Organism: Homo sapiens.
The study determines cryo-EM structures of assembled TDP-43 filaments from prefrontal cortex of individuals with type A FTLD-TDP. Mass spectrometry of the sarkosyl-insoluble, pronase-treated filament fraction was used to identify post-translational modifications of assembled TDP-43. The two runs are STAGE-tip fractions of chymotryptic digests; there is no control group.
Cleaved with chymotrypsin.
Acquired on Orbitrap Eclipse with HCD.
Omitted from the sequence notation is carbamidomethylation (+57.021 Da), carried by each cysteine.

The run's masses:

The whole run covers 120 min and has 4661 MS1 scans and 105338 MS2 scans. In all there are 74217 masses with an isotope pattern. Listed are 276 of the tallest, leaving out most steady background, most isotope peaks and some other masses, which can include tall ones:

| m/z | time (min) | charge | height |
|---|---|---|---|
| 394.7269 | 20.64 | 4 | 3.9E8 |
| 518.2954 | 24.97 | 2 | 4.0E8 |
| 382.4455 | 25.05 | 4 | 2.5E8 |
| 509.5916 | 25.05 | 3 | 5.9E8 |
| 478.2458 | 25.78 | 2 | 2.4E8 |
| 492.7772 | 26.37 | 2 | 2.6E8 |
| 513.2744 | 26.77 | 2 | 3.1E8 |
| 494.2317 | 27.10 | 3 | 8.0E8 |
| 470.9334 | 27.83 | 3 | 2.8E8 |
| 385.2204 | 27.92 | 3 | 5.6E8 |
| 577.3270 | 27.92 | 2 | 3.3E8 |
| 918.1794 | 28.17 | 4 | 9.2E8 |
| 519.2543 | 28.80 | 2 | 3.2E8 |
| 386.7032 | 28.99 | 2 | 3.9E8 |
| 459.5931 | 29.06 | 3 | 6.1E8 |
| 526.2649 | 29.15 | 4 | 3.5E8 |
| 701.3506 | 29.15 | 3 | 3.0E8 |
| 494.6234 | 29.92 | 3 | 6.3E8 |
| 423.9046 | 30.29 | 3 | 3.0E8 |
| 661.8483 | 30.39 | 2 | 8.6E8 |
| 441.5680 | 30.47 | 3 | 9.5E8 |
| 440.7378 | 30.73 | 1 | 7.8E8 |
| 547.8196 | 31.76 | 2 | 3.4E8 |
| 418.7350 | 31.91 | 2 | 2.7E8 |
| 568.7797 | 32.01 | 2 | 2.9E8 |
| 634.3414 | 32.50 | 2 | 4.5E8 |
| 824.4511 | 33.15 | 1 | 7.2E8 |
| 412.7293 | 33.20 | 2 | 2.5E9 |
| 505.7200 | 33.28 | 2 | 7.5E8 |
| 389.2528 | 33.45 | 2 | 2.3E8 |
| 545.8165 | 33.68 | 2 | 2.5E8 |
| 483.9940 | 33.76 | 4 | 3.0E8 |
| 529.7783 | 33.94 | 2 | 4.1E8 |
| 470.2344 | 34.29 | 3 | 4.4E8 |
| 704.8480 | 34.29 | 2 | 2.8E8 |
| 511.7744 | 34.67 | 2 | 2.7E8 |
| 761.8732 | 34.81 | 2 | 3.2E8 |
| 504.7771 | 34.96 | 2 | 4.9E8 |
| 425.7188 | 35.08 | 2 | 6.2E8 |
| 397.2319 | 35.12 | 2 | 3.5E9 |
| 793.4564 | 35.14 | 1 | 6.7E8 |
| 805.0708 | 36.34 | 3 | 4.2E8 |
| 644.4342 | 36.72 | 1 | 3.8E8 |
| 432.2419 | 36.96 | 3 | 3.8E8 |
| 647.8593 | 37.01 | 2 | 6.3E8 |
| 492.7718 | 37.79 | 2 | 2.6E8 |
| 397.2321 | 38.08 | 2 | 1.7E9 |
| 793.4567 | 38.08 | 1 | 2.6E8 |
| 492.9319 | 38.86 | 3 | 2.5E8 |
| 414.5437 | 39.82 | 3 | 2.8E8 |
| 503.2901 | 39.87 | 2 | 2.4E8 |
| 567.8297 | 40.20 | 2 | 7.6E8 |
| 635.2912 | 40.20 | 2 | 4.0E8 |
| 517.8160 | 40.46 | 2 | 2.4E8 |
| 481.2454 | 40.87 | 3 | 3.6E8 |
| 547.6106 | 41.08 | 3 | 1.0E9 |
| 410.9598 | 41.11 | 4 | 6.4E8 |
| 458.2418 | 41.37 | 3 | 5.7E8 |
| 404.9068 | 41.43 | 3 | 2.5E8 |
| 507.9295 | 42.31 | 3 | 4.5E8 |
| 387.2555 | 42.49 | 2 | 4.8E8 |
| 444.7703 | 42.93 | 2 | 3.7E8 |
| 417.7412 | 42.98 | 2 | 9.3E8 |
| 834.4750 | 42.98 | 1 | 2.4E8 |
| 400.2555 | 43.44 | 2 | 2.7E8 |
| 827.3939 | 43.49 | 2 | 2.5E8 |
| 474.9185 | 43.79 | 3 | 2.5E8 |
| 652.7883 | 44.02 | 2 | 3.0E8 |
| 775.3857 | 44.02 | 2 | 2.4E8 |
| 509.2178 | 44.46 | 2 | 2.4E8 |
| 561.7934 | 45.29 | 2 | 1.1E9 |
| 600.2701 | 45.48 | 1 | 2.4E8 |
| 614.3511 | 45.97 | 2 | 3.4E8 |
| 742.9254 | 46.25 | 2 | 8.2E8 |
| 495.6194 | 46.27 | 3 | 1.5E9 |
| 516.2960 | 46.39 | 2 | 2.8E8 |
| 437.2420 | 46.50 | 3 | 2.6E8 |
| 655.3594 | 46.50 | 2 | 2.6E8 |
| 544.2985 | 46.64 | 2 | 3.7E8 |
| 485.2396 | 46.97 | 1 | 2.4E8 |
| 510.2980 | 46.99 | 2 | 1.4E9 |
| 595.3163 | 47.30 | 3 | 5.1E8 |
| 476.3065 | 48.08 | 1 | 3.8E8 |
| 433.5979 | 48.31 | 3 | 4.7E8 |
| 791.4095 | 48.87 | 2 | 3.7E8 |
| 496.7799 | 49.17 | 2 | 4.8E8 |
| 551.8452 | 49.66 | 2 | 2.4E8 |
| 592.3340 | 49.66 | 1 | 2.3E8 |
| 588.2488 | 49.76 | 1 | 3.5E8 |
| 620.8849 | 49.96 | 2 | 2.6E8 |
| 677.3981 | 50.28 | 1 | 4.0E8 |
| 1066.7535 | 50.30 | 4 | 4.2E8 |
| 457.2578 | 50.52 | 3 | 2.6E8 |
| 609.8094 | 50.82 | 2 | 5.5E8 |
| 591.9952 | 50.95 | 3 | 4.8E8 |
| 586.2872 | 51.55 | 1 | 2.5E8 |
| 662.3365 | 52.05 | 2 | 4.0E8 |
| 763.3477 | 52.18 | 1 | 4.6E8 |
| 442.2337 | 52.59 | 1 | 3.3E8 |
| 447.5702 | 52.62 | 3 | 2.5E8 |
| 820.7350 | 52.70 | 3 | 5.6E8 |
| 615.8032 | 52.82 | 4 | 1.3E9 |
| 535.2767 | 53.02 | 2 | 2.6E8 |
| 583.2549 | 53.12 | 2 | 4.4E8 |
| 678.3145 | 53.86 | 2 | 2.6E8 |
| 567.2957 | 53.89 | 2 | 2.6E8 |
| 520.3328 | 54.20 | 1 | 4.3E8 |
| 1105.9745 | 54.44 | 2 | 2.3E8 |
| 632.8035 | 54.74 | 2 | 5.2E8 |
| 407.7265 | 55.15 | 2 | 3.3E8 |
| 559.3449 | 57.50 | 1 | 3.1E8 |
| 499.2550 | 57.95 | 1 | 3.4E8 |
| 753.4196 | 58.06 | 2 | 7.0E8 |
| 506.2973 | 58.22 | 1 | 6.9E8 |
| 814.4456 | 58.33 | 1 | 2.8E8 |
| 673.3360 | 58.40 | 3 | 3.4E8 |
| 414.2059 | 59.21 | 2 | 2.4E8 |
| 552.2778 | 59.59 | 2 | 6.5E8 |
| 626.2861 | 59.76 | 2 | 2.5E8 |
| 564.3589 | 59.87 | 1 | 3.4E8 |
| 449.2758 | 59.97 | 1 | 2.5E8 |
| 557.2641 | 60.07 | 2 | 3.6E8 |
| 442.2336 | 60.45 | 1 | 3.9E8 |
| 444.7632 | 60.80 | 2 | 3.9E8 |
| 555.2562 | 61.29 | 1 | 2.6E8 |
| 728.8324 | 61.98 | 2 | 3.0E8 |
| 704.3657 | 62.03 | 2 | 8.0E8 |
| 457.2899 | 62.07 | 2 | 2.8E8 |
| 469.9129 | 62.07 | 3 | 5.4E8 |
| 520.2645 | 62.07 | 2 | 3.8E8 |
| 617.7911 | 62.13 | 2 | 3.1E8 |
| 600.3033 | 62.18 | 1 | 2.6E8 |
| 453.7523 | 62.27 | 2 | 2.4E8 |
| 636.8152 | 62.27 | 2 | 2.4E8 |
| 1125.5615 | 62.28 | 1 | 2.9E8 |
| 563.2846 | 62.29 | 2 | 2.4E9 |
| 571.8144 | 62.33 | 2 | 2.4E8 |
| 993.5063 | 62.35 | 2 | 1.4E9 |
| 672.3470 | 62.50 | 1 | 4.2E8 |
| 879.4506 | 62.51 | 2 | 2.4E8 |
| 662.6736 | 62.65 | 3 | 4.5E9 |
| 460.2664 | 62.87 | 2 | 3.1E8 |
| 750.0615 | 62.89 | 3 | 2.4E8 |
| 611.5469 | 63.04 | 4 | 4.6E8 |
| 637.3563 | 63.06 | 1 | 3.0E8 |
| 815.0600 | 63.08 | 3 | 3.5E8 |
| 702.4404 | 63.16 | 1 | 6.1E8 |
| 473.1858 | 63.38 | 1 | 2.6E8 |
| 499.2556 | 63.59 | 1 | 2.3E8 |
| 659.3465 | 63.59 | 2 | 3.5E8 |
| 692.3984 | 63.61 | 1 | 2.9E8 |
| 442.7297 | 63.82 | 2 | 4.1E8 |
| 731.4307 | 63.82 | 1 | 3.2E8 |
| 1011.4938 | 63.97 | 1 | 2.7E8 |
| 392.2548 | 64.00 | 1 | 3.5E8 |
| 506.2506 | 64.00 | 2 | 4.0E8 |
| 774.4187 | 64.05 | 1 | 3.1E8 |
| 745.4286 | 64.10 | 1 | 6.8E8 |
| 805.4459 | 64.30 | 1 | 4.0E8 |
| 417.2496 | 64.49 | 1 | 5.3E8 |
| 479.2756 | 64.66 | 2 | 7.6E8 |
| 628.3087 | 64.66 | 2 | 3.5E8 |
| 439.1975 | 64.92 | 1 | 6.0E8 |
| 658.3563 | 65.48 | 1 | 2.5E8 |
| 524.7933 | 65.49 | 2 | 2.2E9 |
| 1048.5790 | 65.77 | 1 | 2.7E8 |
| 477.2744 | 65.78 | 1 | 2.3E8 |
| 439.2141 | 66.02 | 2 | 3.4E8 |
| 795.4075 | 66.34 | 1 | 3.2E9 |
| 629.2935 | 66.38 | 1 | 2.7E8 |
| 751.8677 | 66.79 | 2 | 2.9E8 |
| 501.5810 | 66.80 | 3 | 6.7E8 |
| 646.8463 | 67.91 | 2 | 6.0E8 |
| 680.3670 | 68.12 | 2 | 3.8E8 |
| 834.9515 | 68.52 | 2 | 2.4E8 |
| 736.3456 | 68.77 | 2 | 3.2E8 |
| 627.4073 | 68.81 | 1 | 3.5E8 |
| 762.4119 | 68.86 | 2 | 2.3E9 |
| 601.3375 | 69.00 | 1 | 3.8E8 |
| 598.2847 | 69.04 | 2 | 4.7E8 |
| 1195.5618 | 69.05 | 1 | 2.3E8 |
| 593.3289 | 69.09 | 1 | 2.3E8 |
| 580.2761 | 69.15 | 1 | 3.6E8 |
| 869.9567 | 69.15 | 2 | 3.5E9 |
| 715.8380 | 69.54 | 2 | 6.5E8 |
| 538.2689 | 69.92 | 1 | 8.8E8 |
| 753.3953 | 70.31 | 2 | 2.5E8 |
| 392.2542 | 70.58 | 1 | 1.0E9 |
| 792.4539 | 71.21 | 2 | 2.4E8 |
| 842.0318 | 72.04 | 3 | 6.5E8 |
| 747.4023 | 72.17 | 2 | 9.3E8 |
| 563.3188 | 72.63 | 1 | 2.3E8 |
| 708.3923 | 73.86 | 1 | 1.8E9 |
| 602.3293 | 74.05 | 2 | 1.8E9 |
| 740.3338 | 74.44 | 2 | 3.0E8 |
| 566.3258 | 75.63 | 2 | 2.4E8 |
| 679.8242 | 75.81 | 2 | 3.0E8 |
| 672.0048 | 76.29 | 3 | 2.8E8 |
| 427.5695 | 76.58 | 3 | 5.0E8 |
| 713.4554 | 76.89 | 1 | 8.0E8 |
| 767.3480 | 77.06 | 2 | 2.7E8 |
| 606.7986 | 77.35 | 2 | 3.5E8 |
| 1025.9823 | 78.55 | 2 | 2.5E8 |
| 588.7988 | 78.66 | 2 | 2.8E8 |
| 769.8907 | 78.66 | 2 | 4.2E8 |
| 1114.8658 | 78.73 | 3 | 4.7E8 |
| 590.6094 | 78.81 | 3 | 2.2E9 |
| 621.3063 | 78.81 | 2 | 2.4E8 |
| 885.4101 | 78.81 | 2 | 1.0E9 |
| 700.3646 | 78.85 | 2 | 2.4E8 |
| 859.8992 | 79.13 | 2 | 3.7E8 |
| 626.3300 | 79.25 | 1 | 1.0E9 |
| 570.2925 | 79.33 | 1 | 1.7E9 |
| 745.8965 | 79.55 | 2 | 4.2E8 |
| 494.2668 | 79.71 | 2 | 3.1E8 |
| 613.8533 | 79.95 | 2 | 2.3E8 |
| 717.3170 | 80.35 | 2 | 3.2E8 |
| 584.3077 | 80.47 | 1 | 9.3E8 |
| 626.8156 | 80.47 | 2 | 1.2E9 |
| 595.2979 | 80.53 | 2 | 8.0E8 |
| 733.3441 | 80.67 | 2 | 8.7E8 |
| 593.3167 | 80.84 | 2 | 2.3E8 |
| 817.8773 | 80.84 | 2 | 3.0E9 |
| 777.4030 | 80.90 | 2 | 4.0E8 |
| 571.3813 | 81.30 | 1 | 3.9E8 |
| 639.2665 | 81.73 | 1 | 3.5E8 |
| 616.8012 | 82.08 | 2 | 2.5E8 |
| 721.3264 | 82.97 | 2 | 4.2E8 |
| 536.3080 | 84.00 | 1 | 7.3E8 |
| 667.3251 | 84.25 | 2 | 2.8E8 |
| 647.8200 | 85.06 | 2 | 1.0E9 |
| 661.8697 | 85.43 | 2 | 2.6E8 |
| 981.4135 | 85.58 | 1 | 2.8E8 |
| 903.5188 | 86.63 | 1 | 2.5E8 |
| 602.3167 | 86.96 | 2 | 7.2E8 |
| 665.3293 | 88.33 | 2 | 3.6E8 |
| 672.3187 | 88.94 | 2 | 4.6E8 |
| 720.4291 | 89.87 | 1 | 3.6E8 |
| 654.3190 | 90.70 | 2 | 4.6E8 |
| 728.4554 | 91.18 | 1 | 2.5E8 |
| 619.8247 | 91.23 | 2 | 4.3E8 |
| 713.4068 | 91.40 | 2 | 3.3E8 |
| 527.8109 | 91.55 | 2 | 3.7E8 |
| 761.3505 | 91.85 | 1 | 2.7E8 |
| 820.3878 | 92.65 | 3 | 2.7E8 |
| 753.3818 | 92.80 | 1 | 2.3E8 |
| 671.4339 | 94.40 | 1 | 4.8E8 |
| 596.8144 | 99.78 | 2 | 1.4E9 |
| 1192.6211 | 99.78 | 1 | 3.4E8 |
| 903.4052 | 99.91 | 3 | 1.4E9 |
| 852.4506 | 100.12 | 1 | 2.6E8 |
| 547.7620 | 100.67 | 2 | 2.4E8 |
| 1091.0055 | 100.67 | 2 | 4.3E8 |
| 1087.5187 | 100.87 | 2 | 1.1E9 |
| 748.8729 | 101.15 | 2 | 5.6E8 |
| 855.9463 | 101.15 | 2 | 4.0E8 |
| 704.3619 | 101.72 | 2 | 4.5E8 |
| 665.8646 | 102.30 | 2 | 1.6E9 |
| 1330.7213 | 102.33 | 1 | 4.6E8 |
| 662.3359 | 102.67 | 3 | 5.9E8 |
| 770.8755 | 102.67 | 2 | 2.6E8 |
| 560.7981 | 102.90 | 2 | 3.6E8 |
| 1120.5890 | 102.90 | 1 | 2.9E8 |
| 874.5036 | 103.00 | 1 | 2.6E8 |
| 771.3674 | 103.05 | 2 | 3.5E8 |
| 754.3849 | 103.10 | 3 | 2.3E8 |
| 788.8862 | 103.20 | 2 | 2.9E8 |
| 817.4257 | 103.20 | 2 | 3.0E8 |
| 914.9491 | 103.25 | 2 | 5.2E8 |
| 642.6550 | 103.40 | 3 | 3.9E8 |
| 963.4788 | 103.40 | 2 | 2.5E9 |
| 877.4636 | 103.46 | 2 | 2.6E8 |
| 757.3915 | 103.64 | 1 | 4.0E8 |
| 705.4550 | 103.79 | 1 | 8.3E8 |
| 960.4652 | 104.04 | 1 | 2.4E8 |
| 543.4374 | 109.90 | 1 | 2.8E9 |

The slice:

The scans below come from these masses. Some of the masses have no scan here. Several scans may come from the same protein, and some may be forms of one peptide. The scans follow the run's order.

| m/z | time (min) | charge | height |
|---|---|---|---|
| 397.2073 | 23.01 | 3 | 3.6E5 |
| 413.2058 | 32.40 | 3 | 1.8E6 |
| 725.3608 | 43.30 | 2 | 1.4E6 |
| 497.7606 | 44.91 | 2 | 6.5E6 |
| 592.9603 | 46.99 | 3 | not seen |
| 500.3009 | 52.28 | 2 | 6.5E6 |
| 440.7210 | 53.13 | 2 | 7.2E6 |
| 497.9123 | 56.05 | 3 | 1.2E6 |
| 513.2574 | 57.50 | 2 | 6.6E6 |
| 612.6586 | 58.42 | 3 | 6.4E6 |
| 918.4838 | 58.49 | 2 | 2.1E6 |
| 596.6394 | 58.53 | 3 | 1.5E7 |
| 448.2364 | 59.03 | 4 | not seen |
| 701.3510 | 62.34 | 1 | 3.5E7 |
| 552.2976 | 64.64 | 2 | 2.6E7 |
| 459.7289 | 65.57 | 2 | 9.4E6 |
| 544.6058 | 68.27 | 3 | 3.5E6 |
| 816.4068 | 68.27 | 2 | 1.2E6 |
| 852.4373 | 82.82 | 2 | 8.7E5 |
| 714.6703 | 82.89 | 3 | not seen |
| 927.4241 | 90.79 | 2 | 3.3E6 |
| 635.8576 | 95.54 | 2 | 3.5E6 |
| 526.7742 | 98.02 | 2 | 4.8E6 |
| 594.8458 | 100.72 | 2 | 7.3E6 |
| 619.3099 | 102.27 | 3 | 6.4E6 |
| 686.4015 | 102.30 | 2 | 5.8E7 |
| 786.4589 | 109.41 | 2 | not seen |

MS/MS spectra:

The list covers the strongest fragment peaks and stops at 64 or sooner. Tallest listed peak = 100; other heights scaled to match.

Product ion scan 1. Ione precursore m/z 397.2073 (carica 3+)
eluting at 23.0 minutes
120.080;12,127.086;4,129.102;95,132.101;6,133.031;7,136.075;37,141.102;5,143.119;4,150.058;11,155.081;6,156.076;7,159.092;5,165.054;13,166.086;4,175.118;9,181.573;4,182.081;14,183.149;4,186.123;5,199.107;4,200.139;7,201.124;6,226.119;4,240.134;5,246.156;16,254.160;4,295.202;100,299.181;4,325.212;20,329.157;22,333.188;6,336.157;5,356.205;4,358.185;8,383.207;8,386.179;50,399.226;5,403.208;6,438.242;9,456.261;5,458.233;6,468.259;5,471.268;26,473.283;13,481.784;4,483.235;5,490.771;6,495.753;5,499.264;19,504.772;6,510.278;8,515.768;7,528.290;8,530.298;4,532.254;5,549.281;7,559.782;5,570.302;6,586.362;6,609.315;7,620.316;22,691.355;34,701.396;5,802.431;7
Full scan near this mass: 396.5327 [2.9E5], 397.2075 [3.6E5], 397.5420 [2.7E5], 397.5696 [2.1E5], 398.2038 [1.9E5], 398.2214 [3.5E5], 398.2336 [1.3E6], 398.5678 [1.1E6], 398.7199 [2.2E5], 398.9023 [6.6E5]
Peptide matches:
- RGDGIAARGPGY - 99%
Source protein: 2-oxoisovalerate dehydrogenase subunit alpha, mitochondrial (BCKDHA, P12694)
What each peak is:
mz,ion
182.08,y1
336.16,y3
549.28,y5
620.32,y6
691.36,y7
329.16,b3
386.18,b4
499.26,b5
570.30,b6
399.23,b8^2+
504.77,b11^2+
532.25,y5-NH3
156.08,b3-H2O^2+
358.19,a4
471.27,a5
299.18,int AAR
356.21,int AARG
136.08,immonium Y

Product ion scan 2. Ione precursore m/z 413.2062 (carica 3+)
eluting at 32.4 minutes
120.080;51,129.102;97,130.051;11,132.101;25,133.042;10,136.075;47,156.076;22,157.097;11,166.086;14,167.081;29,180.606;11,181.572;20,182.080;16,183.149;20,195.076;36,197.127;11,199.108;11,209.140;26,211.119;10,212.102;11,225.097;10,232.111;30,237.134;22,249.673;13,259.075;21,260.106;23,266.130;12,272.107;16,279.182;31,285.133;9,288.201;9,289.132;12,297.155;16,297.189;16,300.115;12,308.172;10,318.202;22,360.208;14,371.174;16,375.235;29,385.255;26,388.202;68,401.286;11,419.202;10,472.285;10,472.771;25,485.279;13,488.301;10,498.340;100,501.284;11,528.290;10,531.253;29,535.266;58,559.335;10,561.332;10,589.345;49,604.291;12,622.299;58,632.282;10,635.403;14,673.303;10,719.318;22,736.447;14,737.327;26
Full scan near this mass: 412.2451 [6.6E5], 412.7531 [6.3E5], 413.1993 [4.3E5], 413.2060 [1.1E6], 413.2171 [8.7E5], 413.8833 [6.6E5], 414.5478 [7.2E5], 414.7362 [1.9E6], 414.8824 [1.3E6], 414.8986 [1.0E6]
Peptide matches:
- KCVLDSCRSL - 99%
Source protein: Cysteine desulfurase (NFS1, Q9Y697)
What each peak is:
mz,ion
132.10,y1
375.24,y3
535.27,y4
622.30,y5
737.33,y6
289.13,b2
388.20,b3
501.28,b4
604.29,y5-H2O
719.32,y6-H2O
272.11,b2-NH3
371.17,b3-NH3
360.21,a3
133.04,immonium C(cam)

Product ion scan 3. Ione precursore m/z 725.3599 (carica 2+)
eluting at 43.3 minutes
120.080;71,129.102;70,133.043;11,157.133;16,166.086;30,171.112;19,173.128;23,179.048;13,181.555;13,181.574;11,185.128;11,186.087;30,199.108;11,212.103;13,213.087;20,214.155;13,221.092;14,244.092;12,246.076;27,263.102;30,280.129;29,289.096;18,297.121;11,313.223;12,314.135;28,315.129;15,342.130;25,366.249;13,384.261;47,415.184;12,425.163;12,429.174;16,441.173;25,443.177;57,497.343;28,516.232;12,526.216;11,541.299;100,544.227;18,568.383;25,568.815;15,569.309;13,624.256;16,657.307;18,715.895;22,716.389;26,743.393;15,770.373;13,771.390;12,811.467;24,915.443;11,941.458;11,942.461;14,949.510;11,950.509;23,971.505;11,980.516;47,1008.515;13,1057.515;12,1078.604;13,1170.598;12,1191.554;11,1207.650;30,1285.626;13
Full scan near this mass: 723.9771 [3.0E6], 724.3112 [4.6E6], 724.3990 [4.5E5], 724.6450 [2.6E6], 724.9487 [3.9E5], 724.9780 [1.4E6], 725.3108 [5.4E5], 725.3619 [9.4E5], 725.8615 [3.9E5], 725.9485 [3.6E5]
Peptide matches:
- LAKAIANECQANF - 99%
Source protein: Transitional endoplasmic reticulum ATPase (VCP, P55072)
What each peak is:
mz,ion
166.09,y1
280.13,y2
185.13,b2
313.22,b3
384.26,b4
497.34,b5
568.38,b6
811.47,b8
971.51,b9
1170.60,b11
263.10,y2-NH3
366.25,b4-H2O
157.13,a2
297.12,int ANE-H2O
315.13,int ANE
120.08,immonium F
133.04,immonium C(cam)

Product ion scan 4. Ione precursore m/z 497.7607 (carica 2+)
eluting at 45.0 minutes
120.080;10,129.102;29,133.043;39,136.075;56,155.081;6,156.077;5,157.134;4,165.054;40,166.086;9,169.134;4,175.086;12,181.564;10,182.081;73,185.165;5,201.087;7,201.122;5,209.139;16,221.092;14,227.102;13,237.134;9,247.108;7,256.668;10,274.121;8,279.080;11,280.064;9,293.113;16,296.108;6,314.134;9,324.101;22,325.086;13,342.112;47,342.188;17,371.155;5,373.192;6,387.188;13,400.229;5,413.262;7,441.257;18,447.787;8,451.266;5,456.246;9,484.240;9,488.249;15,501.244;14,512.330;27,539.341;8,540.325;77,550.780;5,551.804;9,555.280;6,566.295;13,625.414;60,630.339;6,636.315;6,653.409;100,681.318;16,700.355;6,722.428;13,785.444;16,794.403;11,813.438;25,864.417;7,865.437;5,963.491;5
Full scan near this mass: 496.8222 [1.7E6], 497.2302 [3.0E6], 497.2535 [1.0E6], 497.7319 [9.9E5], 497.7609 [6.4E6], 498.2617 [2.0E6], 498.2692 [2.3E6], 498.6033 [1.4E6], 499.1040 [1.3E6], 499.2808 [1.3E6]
Peptide matches:
- ANRVVICY - 99%
Source protein: 2-oxoisovalerate dehydrogenase subunit alpha, mitochondrial (BCKDHA, P12694)
What each peak is:
mz,ion
182.08,y1
342.11,y2
342.19,b3
441.26,b4
540.33,b5
653.41,b6
813.44,b7
324.10,y2-H2O
413.26,a4
512.33,a5
625.41,a6
785.44,a7
373.19,int VIC
133.04,immonium C(cam)
136.08,immonium Y

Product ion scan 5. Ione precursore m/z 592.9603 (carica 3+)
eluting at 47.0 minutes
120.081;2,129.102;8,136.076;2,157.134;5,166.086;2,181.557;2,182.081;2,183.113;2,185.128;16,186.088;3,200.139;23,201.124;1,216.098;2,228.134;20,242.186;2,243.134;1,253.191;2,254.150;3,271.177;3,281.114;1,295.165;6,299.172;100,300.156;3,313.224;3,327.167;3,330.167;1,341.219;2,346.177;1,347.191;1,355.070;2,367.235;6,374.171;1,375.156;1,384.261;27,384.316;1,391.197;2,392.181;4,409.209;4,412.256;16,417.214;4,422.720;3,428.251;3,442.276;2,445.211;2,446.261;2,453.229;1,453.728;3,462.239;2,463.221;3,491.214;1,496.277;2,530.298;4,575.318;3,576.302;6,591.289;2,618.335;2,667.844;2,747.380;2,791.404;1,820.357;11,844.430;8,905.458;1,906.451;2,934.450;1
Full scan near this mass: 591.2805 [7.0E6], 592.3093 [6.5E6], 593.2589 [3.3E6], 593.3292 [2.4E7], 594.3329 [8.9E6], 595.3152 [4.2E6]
Peptide matches:
- RFASENDLPEWKER - 90%
Source protein: Ran-specific GTPase-activating protein (RANBP1, P43487)
What each peak is:
mz,ion
618.34,y4
747.38,y5
844.43,y6
422.72,y6^2+
462.24,b4
591.29,b5
820.36,b7
120.08,immonium F

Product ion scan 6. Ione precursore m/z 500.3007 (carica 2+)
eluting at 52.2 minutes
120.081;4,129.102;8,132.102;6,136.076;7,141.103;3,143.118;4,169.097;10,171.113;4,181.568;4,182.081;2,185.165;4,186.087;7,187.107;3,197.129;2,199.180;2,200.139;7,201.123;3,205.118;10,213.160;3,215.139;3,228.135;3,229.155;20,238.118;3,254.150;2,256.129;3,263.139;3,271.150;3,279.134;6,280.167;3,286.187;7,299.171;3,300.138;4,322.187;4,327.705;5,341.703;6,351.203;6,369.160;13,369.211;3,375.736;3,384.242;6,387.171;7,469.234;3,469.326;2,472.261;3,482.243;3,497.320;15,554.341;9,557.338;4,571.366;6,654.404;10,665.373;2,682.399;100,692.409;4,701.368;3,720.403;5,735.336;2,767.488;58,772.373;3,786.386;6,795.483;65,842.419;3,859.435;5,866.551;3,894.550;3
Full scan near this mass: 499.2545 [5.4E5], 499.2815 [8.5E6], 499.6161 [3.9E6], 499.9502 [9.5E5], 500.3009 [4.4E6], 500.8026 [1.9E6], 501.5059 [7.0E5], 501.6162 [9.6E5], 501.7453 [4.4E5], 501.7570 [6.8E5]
Peptide matches:
- NRLIGQIVS - 98%
Source protein: Tubulin alpha-1A chain (TUBA1A, Q71U36) (or a close relative)
What each peak is:
mz,ion
205.12,y2
271.15,b2
497.32,b4
554.34,b5
682.40,b6
341.70,b6^2+
795.48,b7
894.55,b8
187.11,y2-H2O
665.37,b6-NH3
469.33,a4
654.40,a6
767.49,a7
866.55,a8
143.12,int IG-CO
171.11,int IG
185.17,int IV-CO
186.09,int GQ
213.16,int IV
299.17,int IGQ

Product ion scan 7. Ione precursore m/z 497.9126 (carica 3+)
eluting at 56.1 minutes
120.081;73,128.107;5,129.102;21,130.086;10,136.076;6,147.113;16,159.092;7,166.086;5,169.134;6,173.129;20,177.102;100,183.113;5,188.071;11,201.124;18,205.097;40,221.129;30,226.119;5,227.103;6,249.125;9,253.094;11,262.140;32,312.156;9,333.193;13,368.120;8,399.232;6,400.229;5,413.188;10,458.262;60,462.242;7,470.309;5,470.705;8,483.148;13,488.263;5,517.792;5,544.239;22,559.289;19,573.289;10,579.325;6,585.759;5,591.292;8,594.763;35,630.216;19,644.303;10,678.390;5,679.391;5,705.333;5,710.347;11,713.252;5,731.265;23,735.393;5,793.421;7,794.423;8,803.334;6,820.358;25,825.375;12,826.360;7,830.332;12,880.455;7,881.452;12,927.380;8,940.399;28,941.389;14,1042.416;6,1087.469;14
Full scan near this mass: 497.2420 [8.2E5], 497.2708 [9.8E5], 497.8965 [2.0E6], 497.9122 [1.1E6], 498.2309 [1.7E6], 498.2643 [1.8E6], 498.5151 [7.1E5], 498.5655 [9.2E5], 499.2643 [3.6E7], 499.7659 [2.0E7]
Against scan 5, the neutral mass is about 285.14 Da lighter. Shared peaks include scan 5's b4, b5 and b7. Shifted by that mass: scan 5's y4 to 333.19 (y2 here), y6 to 559.29 (y4 here).
Peptide matches:
- RFASENDLPEWK - 99%
Source protein: Ran-specific GTPase-activating protein (RANBP1, P43487)
What each peak is:
mz,ion
147.11,y1
333.19,y2
559.29,y4
462.24,b4
591.29,b5
705.33,b6
820.36,b7
129.10,y1-H2O
130.09,y1-NH3
803.33,b7-NH3
120.08,immonium F
159.09,immonium W

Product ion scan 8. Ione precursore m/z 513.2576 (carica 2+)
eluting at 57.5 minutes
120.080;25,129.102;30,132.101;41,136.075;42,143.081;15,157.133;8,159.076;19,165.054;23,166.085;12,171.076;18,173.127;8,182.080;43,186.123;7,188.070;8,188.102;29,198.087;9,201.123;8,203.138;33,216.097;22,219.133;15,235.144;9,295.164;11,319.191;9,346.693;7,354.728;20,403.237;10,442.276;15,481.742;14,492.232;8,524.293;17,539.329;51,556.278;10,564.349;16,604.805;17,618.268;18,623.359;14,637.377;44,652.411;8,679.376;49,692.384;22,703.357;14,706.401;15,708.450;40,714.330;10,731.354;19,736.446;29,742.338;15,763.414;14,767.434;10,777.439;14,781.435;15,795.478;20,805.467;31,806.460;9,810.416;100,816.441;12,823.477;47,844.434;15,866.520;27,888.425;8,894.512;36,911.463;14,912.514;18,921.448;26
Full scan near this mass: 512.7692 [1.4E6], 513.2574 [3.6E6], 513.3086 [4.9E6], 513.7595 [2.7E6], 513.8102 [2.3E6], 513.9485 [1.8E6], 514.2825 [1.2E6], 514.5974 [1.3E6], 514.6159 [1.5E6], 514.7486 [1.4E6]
Peptide matches:
- NTMDRILY - 99%
Source protein: 2-oxoisovalerate dehydrogenase subunit alpha, mitochondrial (BCKDHA, P12694)
What each peak is:
mz,ion
182.08,y1
295.16,y2
564.35,y4
679.38,y5
810.42,y6
911.46,y7
216.10,b2
618.27,b5
731.35,b6
844.43,b7
198.09,b2-H2O
188.10,a2
703.36,a6
816.44,a7
136.08,immonium Y

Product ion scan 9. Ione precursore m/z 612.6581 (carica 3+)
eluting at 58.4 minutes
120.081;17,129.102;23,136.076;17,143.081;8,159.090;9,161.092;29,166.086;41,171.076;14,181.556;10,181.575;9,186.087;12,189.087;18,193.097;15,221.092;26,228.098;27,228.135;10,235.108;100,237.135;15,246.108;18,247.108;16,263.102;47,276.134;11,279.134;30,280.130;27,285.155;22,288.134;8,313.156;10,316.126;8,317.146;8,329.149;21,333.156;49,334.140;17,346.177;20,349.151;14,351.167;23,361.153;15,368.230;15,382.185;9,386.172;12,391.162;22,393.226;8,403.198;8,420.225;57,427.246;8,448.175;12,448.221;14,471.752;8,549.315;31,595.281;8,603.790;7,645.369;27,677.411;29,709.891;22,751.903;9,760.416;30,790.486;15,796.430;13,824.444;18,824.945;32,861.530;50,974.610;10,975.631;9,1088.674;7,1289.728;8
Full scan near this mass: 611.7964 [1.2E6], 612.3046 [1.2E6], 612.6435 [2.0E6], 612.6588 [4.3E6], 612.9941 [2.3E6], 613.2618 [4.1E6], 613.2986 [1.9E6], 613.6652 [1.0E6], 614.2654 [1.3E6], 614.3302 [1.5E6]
Peptide matches:
- TSGATESNNIAIKGVARF - 99%
Source protein: Cysteine desulfurase (NFS1, Q9Y697)
What each peak is:
mz,ion
166.09,y1
393.23,y3
549.32,y5
677.41,y6
790.49,y7
861.53,y8
974.61,y9
1289.73,y12
645.37,y12^2+
709.89,y13^2+
760.42,y14^2+
824.44,y16^2+
189.09,b2
246.11,b3
317.15,b4
751.90,y14-NH3^2+
171.08,b2-H2O
228.10,b3-H2O
161.09,a2
228.14,int GVA
316.13,int SNN
120.08,immonium F
824.95,y16^2+ isotope

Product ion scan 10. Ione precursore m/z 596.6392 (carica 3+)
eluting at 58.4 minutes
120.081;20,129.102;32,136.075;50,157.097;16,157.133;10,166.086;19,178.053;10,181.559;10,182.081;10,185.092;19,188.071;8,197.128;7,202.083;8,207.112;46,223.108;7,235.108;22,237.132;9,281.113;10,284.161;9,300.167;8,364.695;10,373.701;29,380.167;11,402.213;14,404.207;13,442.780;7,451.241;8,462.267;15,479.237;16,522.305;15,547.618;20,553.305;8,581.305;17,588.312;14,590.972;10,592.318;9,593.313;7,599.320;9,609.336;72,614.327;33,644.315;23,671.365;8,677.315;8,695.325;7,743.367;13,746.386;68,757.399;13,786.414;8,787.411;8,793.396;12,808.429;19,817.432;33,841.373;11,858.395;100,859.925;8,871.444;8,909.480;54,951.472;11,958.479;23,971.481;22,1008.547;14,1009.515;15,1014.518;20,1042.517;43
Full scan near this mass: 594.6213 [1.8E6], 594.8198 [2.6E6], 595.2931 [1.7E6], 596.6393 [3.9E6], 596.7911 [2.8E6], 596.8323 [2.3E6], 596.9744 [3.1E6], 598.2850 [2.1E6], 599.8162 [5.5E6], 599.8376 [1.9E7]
Peptide matches:
- RAIGTDEDLAHSSIRF - 99%
Source protein: Cysteine desulfurase (NFS1, Q9Y697)
What each peak is:
mz,ion
166.09,y1
522.31,y4
609.34,y5
746.39,y6
373.70,y6^2+
817.43,y7
614.33,b6
743.37,b7
858.40,b8
971.48,b9
1042.52,b10
677.32,b13^2+
364.70,y6-H2O^2+
841.37,b8-NH3
1014.52,a10
590.97,parent-NH3^3+
120.08,immonium F

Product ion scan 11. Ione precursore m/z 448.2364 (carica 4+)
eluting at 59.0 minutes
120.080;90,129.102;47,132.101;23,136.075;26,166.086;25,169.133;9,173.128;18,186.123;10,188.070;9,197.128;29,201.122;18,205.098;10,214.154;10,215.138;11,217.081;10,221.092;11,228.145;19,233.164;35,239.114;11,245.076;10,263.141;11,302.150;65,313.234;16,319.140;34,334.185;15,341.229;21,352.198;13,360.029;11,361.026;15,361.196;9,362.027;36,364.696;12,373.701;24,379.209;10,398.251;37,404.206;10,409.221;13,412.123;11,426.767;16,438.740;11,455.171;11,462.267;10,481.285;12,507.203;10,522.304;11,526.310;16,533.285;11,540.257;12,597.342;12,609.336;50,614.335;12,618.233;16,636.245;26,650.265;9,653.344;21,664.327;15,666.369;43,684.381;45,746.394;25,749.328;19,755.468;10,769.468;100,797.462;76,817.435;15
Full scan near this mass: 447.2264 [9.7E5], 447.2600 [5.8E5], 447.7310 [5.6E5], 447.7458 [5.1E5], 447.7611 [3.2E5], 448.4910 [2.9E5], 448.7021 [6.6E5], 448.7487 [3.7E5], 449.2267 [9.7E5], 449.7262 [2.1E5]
Peptide matches:
- RAIGTDEDLAHSSIRF isolated at M+2 - 90%
Source protein: Cysteine desulfurase (NFS1, Q9Y697)
What each peak is:
mz,ion
166.09,y1
522.30,y4
609.34,y5
746.39,y6
373.70,y6^2+
817.44,y7
409.22,y7^2+
228.15,b2
341.23,b3
398.25,b4
364.70,y6-H2O^2+
481.29,b5-H2O
313.23,a3
120.08,immonium F

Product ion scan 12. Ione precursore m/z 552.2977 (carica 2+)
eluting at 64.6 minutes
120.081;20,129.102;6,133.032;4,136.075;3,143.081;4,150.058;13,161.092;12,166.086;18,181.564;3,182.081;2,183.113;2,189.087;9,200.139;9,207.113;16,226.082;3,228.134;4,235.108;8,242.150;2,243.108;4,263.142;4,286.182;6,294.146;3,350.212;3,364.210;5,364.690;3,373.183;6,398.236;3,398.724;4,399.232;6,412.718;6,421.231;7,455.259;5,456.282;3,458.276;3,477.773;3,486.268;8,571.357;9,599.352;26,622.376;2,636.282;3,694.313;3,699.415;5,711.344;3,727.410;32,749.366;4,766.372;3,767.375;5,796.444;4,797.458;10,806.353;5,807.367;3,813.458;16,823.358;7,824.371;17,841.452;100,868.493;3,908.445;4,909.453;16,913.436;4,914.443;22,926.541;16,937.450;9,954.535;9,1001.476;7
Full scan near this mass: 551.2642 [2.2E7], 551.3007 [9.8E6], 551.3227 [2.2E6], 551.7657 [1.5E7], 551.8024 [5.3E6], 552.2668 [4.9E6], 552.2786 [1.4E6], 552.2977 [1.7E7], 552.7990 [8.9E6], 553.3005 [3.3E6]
Peptide matches:
- SERLIQNIM - 99%
Source protein: Cysteine desulfurase (NFS1, Q9Y697)
What each peak is:
mz,ion
150.06,y1
263.14,y2
373.18,b3
486.27,b4
599.35,b5
727.41,b6
364.21,b6^2+
841.45,b7
421.23,b7^2+
954.54,b8
477.77,b8^2+
412.72,b7-NH3^2+
189.09,a2
458.28,a4
571.36,a5
699.42,a6
813.46,a7
926.54,a8
200.14,int NI-CO
228.13,int NI
242.15,int IQ
243.11,int QN

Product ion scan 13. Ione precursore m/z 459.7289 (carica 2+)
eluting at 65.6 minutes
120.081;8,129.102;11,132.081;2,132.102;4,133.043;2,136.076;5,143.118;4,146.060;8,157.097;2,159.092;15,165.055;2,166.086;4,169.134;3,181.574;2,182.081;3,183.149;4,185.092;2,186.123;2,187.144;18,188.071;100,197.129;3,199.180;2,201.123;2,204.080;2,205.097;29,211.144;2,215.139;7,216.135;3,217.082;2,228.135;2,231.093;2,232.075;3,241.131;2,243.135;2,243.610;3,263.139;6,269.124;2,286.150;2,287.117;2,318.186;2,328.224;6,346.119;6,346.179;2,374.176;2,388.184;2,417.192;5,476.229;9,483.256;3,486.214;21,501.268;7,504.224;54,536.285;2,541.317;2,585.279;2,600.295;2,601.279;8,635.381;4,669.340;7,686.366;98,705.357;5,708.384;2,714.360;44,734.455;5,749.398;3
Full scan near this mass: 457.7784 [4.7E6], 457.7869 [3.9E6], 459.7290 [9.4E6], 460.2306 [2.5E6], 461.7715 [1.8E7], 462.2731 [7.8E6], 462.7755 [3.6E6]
Peptide matches:
- REMSPLW - 99%
Source protein: Cysteine desulfurase (NFS1, Q9Y697)
What each peak is:
mz,ion
205.10,y1
318.19,y2
286.15,b2
417.19,b3
504.22,b4
601.28,b5
714.36,b6
269.12,b2-NH3
486.21,b4-H2O
243.61,b4-H2O^2+
476.23,a4
686.37,a6
159.09,immonium W

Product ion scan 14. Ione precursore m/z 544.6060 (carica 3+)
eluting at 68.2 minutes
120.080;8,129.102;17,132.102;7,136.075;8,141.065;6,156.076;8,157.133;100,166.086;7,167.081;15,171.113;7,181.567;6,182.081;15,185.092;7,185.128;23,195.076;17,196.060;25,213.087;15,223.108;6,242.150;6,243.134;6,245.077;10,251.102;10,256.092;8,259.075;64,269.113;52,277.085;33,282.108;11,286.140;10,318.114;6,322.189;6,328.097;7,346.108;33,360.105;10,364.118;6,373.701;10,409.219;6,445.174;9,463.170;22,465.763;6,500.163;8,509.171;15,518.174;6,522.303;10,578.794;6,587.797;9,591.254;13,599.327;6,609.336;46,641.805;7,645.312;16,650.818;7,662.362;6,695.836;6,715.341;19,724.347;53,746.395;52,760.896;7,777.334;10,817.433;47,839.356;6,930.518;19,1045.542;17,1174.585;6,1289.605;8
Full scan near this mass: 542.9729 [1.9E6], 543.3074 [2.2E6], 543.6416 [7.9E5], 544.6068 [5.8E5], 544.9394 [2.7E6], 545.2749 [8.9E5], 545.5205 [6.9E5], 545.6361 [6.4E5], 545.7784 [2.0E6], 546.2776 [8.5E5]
Compared with scan 10, the neutral mass is about 156.10 Da lighter. Recurring here: scan 10's y1, y4, y5, y6, y6^2+ and y7.
Peptide matches:
- AIGTDEDLAHSSIRF - 99%
Source protein: Cysteine desulfurase (NFS1, Q9Y697)
What each peak is:
mz,ion
166.09,y1
322.19,y2
522.30,y4
609.34,y5
746.40,y6
373.70,y6^2+
817.43,y7
409.22,y7^2+
930.52,y8
465.76,y8^2+
1045.54,y9
1174.59,y10
587.80,y10^2+
1289.61,y11
645.31,y11^2+
695.84,y12^2+
724.35,y13^2+
185.13,b2
242.15,b3
578.79,y10-H2O^2+
715.34,y13-H2O^2+
157.13,a2
171.11,int IG
245.08,int DE
360.11,int DED
120.08,immonium F

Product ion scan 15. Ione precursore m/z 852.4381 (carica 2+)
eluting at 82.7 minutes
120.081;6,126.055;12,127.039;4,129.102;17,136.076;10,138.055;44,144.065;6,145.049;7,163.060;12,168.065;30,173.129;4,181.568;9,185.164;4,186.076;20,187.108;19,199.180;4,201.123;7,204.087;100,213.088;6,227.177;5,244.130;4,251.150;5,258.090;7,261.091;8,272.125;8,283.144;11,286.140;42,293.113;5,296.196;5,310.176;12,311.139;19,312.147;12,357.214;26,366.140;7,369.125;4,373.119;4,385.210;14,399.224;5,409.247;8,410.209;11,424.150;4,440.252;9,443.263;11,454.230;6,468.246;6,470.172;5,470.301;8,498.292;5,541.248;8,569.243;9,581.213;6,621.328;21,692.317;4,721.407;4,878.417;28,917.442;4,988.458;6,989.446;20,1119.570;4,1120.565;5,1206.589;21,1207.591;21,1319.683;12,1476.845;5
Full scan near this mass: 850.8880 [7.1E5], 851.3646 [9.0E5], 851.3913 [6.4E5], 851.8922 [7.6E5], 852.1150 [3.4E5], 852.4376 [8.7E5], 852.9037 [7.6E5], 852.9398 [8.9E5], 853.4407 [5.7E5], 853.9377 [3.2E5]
Peptide matches:
- LGDVISIQPCPDVKY - 99%
Source protein: Transitional endoplasmic reticulum ATPase (VCP, P55072)
What each peak is:
mz,ion
310.18,y2
409.25,y3
621.33,y5
878.42,y7
1119.57,y9
1206.59,y10
1319.68,y11
286.14,b3
385.21,b4
498.29,b5
988.46,y8-H2O
989.45,y8-NH3
357.21,a4
470.30,a5
272.13,int GDV
373.12,int CPD
440.25,int PDVK
470.17,int PCPD
569.24,int PCPDV
136.08,immonium Y
1120.57,y9 isotope
1207.59,y10 isotope

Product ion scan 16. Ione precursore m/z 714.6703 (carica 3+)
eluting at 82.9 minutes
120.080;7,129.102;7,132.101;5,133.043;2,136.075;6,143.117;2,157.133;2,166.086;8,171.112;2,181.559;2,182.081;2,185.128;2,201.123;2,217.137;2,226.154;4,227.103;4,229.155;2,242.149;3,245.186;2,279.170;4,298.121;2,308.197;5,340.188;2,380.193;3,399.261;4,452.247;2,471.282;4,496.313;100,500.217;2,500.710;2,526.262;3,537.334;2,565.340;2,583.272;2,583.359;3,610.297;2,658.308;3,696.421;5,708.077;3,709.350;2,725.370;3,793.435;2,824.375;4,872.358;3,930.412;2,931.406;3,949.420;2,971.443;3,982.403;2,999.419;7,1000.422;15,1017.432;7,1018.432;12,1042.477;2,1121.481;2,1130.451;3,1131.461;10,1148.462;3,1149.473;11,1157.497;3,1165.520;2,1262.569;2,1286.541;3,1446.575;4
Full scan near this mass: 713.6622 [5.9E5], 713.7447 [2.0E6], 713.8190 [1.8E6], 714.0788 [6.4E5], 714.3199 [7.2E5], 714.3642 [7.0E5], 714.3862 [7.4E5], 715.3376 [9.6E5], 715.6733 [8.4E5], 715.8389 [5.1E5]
Peptide matches:
- VWNTHADFADECPKPELL - 90%
Source protein: Ran-specific GTPase-activating protein (RANBP1, P43487)
What each peak is:
mz,ion
132.10,y1
245.19,y2
471.28,y4
696.42,y6
709.35,b6
824.38,b7
971.44,b8
1042.48,b9
1157.50,b10
1286.54,b11
1446.58,b12
949.42,b16^2+
120.08,immonium F
133.04,immonium C(cam)

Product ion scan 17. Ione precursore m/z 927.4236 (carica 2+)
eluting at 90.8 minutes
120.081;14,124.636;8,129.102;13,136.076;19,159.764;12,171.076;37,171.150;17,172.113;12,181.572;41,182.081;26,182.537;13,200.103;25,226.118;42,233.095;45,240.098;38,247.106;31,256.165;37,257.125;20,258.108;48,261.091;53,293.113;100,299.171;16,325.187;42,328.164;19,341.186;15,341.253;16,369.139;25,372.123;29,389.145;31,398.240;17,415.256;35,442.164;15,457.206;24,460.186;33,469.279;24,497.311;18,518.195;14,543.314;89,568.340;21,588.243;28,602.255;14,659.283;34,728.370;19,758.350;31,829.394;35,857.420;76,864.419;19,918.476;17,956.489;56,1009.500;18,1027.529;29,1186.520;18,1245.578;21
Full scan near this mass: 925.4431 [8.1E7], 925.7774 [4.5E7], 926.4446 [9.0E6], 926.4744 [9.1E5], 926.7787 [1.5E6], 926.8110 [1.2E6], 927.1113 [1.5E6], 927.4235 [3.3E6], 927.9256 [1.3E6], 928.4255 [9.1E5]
Peptide matches:
- VVGLGAACEVAQQEMEY - 99%
Source protein: Cysteine desulfurase (NFS1, Q9Y697)
What each peak is:
mz,ion
182.08,y1
442.16,y3
256.17,b3
497.31,b6
568.34,b7
728.37,b8
857.42,b9
956.49,b10
1027.53,b11
293.11,y2-H2O
1009.50,b11-H2O
171.15,a2
200.10,int GAA
299.17,int VAQ
328.16,int AQQ
457.21,int AQQE
460.19,int ACEV
518.20,int QEME
136.08,immonium Y

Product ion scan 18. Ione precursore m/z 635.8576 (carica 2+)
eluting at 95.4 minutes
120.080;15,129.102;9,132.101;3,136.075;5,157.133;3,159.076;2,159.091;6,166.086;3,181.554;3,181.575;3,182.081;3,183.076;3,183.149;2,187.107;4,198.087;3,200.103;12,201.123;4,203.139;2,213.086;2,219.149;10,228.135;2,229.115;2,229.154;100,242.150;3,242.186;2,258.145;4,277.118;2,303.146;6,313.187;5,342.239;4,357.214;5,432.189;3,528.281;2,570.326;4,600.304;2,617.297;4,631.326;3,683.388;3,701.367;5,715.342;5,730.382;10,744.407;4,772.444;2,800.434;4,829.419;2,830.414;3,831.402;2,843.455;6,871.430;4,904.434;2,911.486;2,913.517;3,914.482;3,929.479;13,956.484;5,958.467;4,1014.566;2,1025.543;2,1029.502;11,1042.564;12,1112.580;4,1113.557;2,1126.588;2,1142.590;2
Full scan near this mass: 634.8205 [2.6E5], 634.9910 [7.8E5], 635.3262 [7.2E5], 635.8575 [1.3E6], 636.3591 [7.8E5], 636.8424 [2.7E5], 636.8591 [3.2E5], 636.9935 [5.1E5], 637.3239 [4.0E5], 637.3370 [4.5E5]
Peptide matches:
- AQIKEMVELPL - 99%
Source protein: Transitional endoplasmic reticulum ATPase (VCP, P55072)
What each peak is:
mz,ion
132.10,y1
229.15,y2
342.24,y3
200.10,b2
313.19,b3
570.33,b5
701.37,b6
800.43,b7
929.48,b8
1042.56,b9
683.39,y6-H2O
183.08,b2-NH3
1025.54,b9-NH3
772.44,a7
1014.57,a9
242.15,int QI
242.19,int IK
258.15,int KE

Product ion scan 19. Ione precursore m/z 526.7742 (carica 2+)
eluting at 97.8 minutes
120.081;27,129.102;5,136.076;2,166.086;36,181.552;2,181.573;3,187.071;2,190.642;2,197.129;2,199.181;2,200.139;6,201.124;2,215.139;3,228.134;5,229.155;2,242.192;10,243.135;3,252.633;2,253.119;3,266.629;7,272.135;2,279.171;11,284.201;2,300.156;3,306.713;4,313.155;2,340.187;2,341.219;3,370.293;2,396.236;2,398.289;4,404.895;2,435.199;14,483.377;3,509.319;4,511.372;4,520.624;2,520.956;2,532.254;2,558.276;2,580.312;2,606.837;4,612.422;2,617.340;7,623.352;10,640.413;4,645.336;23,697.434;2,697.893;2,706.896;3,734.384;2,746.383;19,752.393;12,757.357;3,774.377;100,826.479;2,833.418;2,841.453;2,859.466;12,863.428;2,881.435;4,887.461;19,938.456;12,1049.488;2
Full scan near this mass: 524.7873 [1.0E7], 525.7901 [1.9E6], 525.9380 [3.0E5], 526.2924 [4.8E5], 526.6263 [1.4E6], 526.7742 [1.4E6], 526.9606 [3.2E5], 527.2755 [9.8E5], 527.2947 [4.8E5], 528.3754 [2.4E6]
Peptide matches:
- RDYPLELF - 99%
Source protein: 2-oxoisovalerate dehydrogenase subunit alpha, mitochondrial (BCKDHA, P12694)
What each peak is:
mz,ion
166.09,y1
279.17,y2
272.14,b2
435.20,b3
532.25,b4
266.63,b4^2+
645.34,b5
774.38,b6
887.46,b7
757.36,b6-NH3
617.34,a5
746.38,a6
859.47,a7
215.14,int LE-CO
243.14,int LE
340.19,int PLE
120.08,immonium F
136.08,immonium Y
Probable co-eluting peptide: RKLLEGEETRLSF/3 at m/z 526.63, with y2 253.12, b3 398.29, b4 511.37, y5 623.35, b5 640.41, b6 697.43, y6 752.39, b7 826.48, y7 881.44, y8 938.46

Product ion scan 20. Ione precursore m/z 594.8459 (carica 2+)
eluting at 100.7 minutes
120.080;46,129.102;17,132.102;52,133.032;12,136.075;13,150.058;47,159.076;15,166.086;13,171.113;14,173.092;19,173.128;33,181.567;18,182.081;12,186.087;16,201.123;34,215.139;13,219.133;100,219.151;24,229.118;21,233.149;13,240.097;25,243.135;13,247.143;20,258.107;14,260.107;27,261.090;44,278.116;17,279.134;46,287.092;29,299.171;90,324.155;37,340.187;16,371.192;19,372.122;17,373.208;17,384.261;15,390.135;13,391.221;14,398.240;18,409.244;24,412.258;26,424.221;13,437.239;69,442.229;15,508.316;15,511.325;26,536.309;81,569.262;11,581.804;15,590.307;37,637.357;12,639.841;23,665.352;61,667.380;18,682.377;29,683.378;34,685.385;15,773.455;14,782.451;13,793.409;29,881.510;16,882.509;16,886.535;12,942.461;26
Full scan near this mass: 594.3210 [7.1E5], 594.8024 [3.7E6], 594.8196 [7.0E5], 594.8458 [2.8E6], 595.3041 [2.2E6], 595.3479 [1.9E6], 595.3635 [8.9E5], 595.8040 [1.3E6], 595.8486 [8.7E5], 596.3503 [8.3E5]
Peptide matches:
- IGQIVSSITASL - 99%
Source protein: Tubulin alpha-1A chain (TUBA1A, Q71U36) (or a close relative)
What each peak is:
mz,ion
132.10,y1
219.13,y2
391.22,y4
171.11,b2
299.17,b3
412.26,b4
511.33,b5
685.39,b7
201.12,y2-H2O
373.21,y4-H2O
667.38,b7-H2O
881.51,b9-H2O
882.51,b9-NH3
384.26,a4
398.24,int GQIV

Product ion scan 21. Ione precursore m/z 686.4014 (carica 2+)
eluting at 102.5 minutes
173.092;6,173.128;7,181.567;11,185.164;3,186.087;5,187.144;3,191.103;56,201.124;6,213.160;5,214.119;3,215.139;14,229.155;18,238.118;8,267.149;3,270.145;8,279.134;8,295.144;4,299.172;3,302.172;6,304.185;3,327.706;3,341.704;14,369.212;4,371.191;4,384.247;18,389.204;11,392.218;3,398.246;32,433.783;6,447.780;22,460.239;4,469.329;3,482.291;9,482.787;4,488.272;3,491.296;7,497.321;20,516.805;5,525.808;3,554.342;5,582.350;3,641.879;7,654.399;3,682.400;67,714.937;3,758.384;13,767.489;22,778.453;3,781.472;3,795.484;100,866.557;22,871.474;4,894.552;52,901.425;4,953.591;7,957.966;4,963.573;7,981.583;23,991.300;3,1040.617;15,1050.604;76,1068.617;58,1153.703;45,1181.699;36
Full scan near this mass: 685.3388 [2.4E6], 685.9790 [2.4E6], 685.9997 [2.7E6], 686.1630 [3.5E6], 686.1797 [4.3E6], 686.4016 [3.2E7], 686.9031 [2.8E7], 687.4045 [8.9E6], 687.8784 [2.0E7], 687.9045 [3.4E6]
Against scan 6, this peptide measures about 372.20 Da heavier. Recurring here: that scan's b4, b5, b6, b6^2+, b7 and b8.
Peptide matches:
- NRLIGQIVSSITA - 99%
Source protein: Tubulin alpha-1A chain (TUBA1A, Q71U36) (or a close relative)
What each peak is:
mz,ion
191.10,y2
304.19,y3
497.32,b4
554.34,b5
682.40,b6
341.70,b6^2+
795.48,b7
398.25,b7^2+
894.55,b8
447.78,b8^2+
981.58,b9
491.30,b9^2+
1068.62,b10
1181.70,b11
641.88,b12^2+
173.09,y2-H2O
460.24,y5-H2O
778.45,b7-NH3
963.57,b9-H2O
482.29,b9-H2O^2+
482.79,b9-NH3^2+
1050.60,b10-H2O
525.81,b10-H2O^2+
582.35,b11-H2O^2+
469.33,a4
767.49,a7
866.56,a8
953.59,a9
1040.62,a10
1153.70,a11
173.13,int SI-CO
185.16,int IV-CO
186.09,int GQ
187.14,int IT-CO
201.12,int SI
213.16,int IV
215.14,int IT
299.17,int IGQ
302.17,int SIT
389.20,int SSIT

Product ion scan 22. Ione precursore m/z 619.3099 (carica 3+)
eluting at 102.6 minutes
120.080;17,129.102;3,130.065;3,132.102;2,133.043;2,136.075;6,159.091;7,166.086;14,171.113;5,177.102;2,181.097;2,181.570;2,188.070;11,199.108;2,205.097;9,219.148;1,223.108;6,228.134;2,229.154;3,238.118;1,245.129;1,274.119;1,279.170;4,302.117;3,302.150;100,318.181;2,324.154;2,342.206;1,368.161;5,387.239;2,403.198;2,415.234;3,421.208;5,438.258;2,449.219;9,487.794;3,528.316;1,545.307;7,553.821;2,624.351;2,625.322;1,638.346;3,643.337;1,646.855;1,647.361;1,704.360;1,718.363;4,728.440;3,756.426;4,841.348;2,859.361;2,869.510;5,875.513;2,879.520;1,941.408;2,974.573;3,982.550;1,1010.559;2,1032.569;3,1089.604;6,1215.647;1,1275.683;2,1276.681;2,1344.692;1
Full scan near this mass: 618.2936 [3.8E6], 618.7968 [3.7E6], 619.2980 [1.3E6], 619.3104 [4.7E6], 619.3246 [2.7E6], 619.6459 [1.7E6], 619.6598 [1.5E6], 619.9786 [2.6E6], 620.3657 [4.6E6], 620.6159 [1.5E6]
Peptide matches:
- TKRTIQFVDWCPTGF - 99%
Source protein: Tubulin alpha-1A chain (TUBA1A, Q71U36) (or a close relative)
What each peak is:
mz,ion
166.09,y1
223.11,y2
324.15,y3
421.21,y4
728.44,b6
875.51,b7
438.26,b7^2+
974.57,b8
487.79,b8^2+
1089.60,b9
545.31,b9^2+
1275.68,b10
638.35,b10^2+
718.36,b11^2+
205.10,y2-H2O
403.20,y4-H2O
120.08,immonium F
133.04,immonium C(cam)
159.09,immonium W
1276.68,b10 isotope

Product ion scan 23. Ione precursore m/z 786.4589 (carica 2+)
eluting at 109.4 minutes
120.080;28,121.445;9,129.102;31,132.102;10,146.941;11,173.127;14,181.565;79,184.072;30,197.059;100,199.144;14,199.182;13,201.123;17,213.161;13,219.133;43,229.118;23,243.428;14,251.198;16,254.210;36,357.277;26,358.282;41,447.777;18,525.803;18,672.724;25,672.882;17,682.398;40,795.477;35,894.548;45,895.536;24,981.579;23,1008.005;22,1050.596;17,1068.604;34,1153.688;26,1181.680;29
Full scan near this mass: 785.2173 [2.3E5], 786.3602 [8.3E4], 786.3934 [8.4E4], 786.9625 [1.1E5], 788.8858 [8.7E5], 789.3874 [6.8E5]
Compared with scan 21, this peptide measures about 200.12 Da heavier. Shared peaks include scan 21's b6, b7, b8, b8^2+, b9, b10 and b11.
Peptide matches:
- NRLIGQIVSSITASL - 99%
Source protein: Tubulin alpha-1A chain (TUBA1A, Q71U36) (or a close relative)
What each peak is:
mz,ion
132.10,y1
219.13,y2
682.40,b6
795.48,b7
894.55,b8
447.78,b8^2+
981.58,b9
1068.60,b10
1181.68,b11
201.12,y2-H2O
1050.60,b10-H2O
525.80,b10-H2O^2+

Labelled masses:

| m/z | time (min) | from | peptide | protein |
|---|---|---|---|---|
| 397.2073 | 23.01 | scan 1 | RGDGIAARGPGY | BCKDHA |
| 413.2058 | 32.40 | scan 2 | KCVLDSCRSL | NFS1 |
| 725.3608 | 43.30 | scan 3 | LAKAIANECQANF | VCP |
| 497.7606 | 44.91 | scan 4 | ANRVVICY | BCKDHA |
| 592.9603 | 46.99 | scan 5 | RFASENDLPEWKER | RANBP1 |
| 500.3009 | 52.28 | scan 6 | NRLIGQIVS | TUBA1A (or a close relative) |
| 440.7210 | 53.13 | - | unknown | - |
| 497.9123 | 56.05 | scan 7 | RFASENDLPEWK | RANBP1 |
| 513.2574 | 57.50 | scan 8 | NTMDRILY | BCKDHA |
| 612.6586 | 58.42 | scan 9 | TSGATESNNIAIKGVARF | NFS1 |
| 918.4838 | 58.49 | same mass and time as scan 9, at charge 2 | TSGATESNNIAIKGVARF | NFS1 |
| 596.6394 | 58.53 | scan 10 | RAIGTDEDLAHSSIRF | NFS1 |
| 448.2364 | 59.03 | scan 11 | RAIGTDEDLAHSSIRF isolated at M+2 | NFS1 |
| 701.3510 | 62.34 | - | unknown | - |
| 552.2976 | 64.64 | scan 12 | SERLIQNIM | NFS1 |
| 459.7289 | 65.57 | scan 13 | REMSPLW | NFS1 |
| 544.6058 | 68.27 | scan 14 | AIGTDEDLAHSSIRF | NFS1 |
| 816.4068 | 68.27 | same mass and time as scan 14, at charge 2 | AIGTDEDLAHSSIRF | NFS1 |
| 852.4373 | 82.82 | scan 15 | LGDVISIQPCPDVKY | VCP |
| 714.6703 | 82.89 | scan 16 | VWNTHADFADECPKPELL | RANBP1 |
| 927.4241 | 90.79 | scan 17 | VVGLGAACEVAQQEMEY | NFS1 |
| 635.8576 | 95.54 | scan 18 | AQIKEMVELPL | VCP |
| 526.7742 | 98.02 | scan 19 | RDYPLELF | BCKDHA |
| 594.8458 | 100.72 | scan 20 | IGQIVSSITASL | TUBA1A (or a close relative) |
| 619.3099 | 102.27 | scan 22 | TKRTIQFVDWCPTGF | TUBA1A (or a close relative) |
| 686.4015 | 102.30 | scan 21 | NRLIGQIVSSITA | TUBA1A (or a close relative) |
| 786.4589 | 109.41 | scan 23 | NRLIGQIVSSITASL | TUBA1A (or a close relative) |

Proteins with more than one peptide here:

- Scans 1, 4, 8 and 19: 4 peptides of 2-oxoisovalerate dehydrogenase subunit alpha, mitochondrial (BCKDHA, P12694). These scans cover residues 113-120, 167-174, 228-235 and 280-291 of its 445 residues.
- Scans 2, 9, 10, 11, 12, 13, 14 and 17: 7 peptides of Cysteine desulfurase (NFS1, Q9Y697). These scans cover residues 124-141, 157-166, 301-317, 326-334, 393-408 and 434-440 of its 457 residues.
- Scans 3, 15 and 18: 3 peptides of Transitional endoplasmic reticulum ATPase (VCP, P55072). These scans cover residues 96-110, 214-224 and 527-539 of its 806 residues.
- Scans 5, 7 and 16: 3 peptides of Ran-specific GTPase-activating protein (RANBP1, P43487). These scans cover residues 57-70 and 121-138 of its 201 residues.
- Scans 6, 20, 21, 22 and 23: 5 peptides of Tubulin alpha-1A chain (TUBA1A, Q71U36). These scans cover residues 228-242 and 337-351 of its 451 residues. Each could also come from a close relative.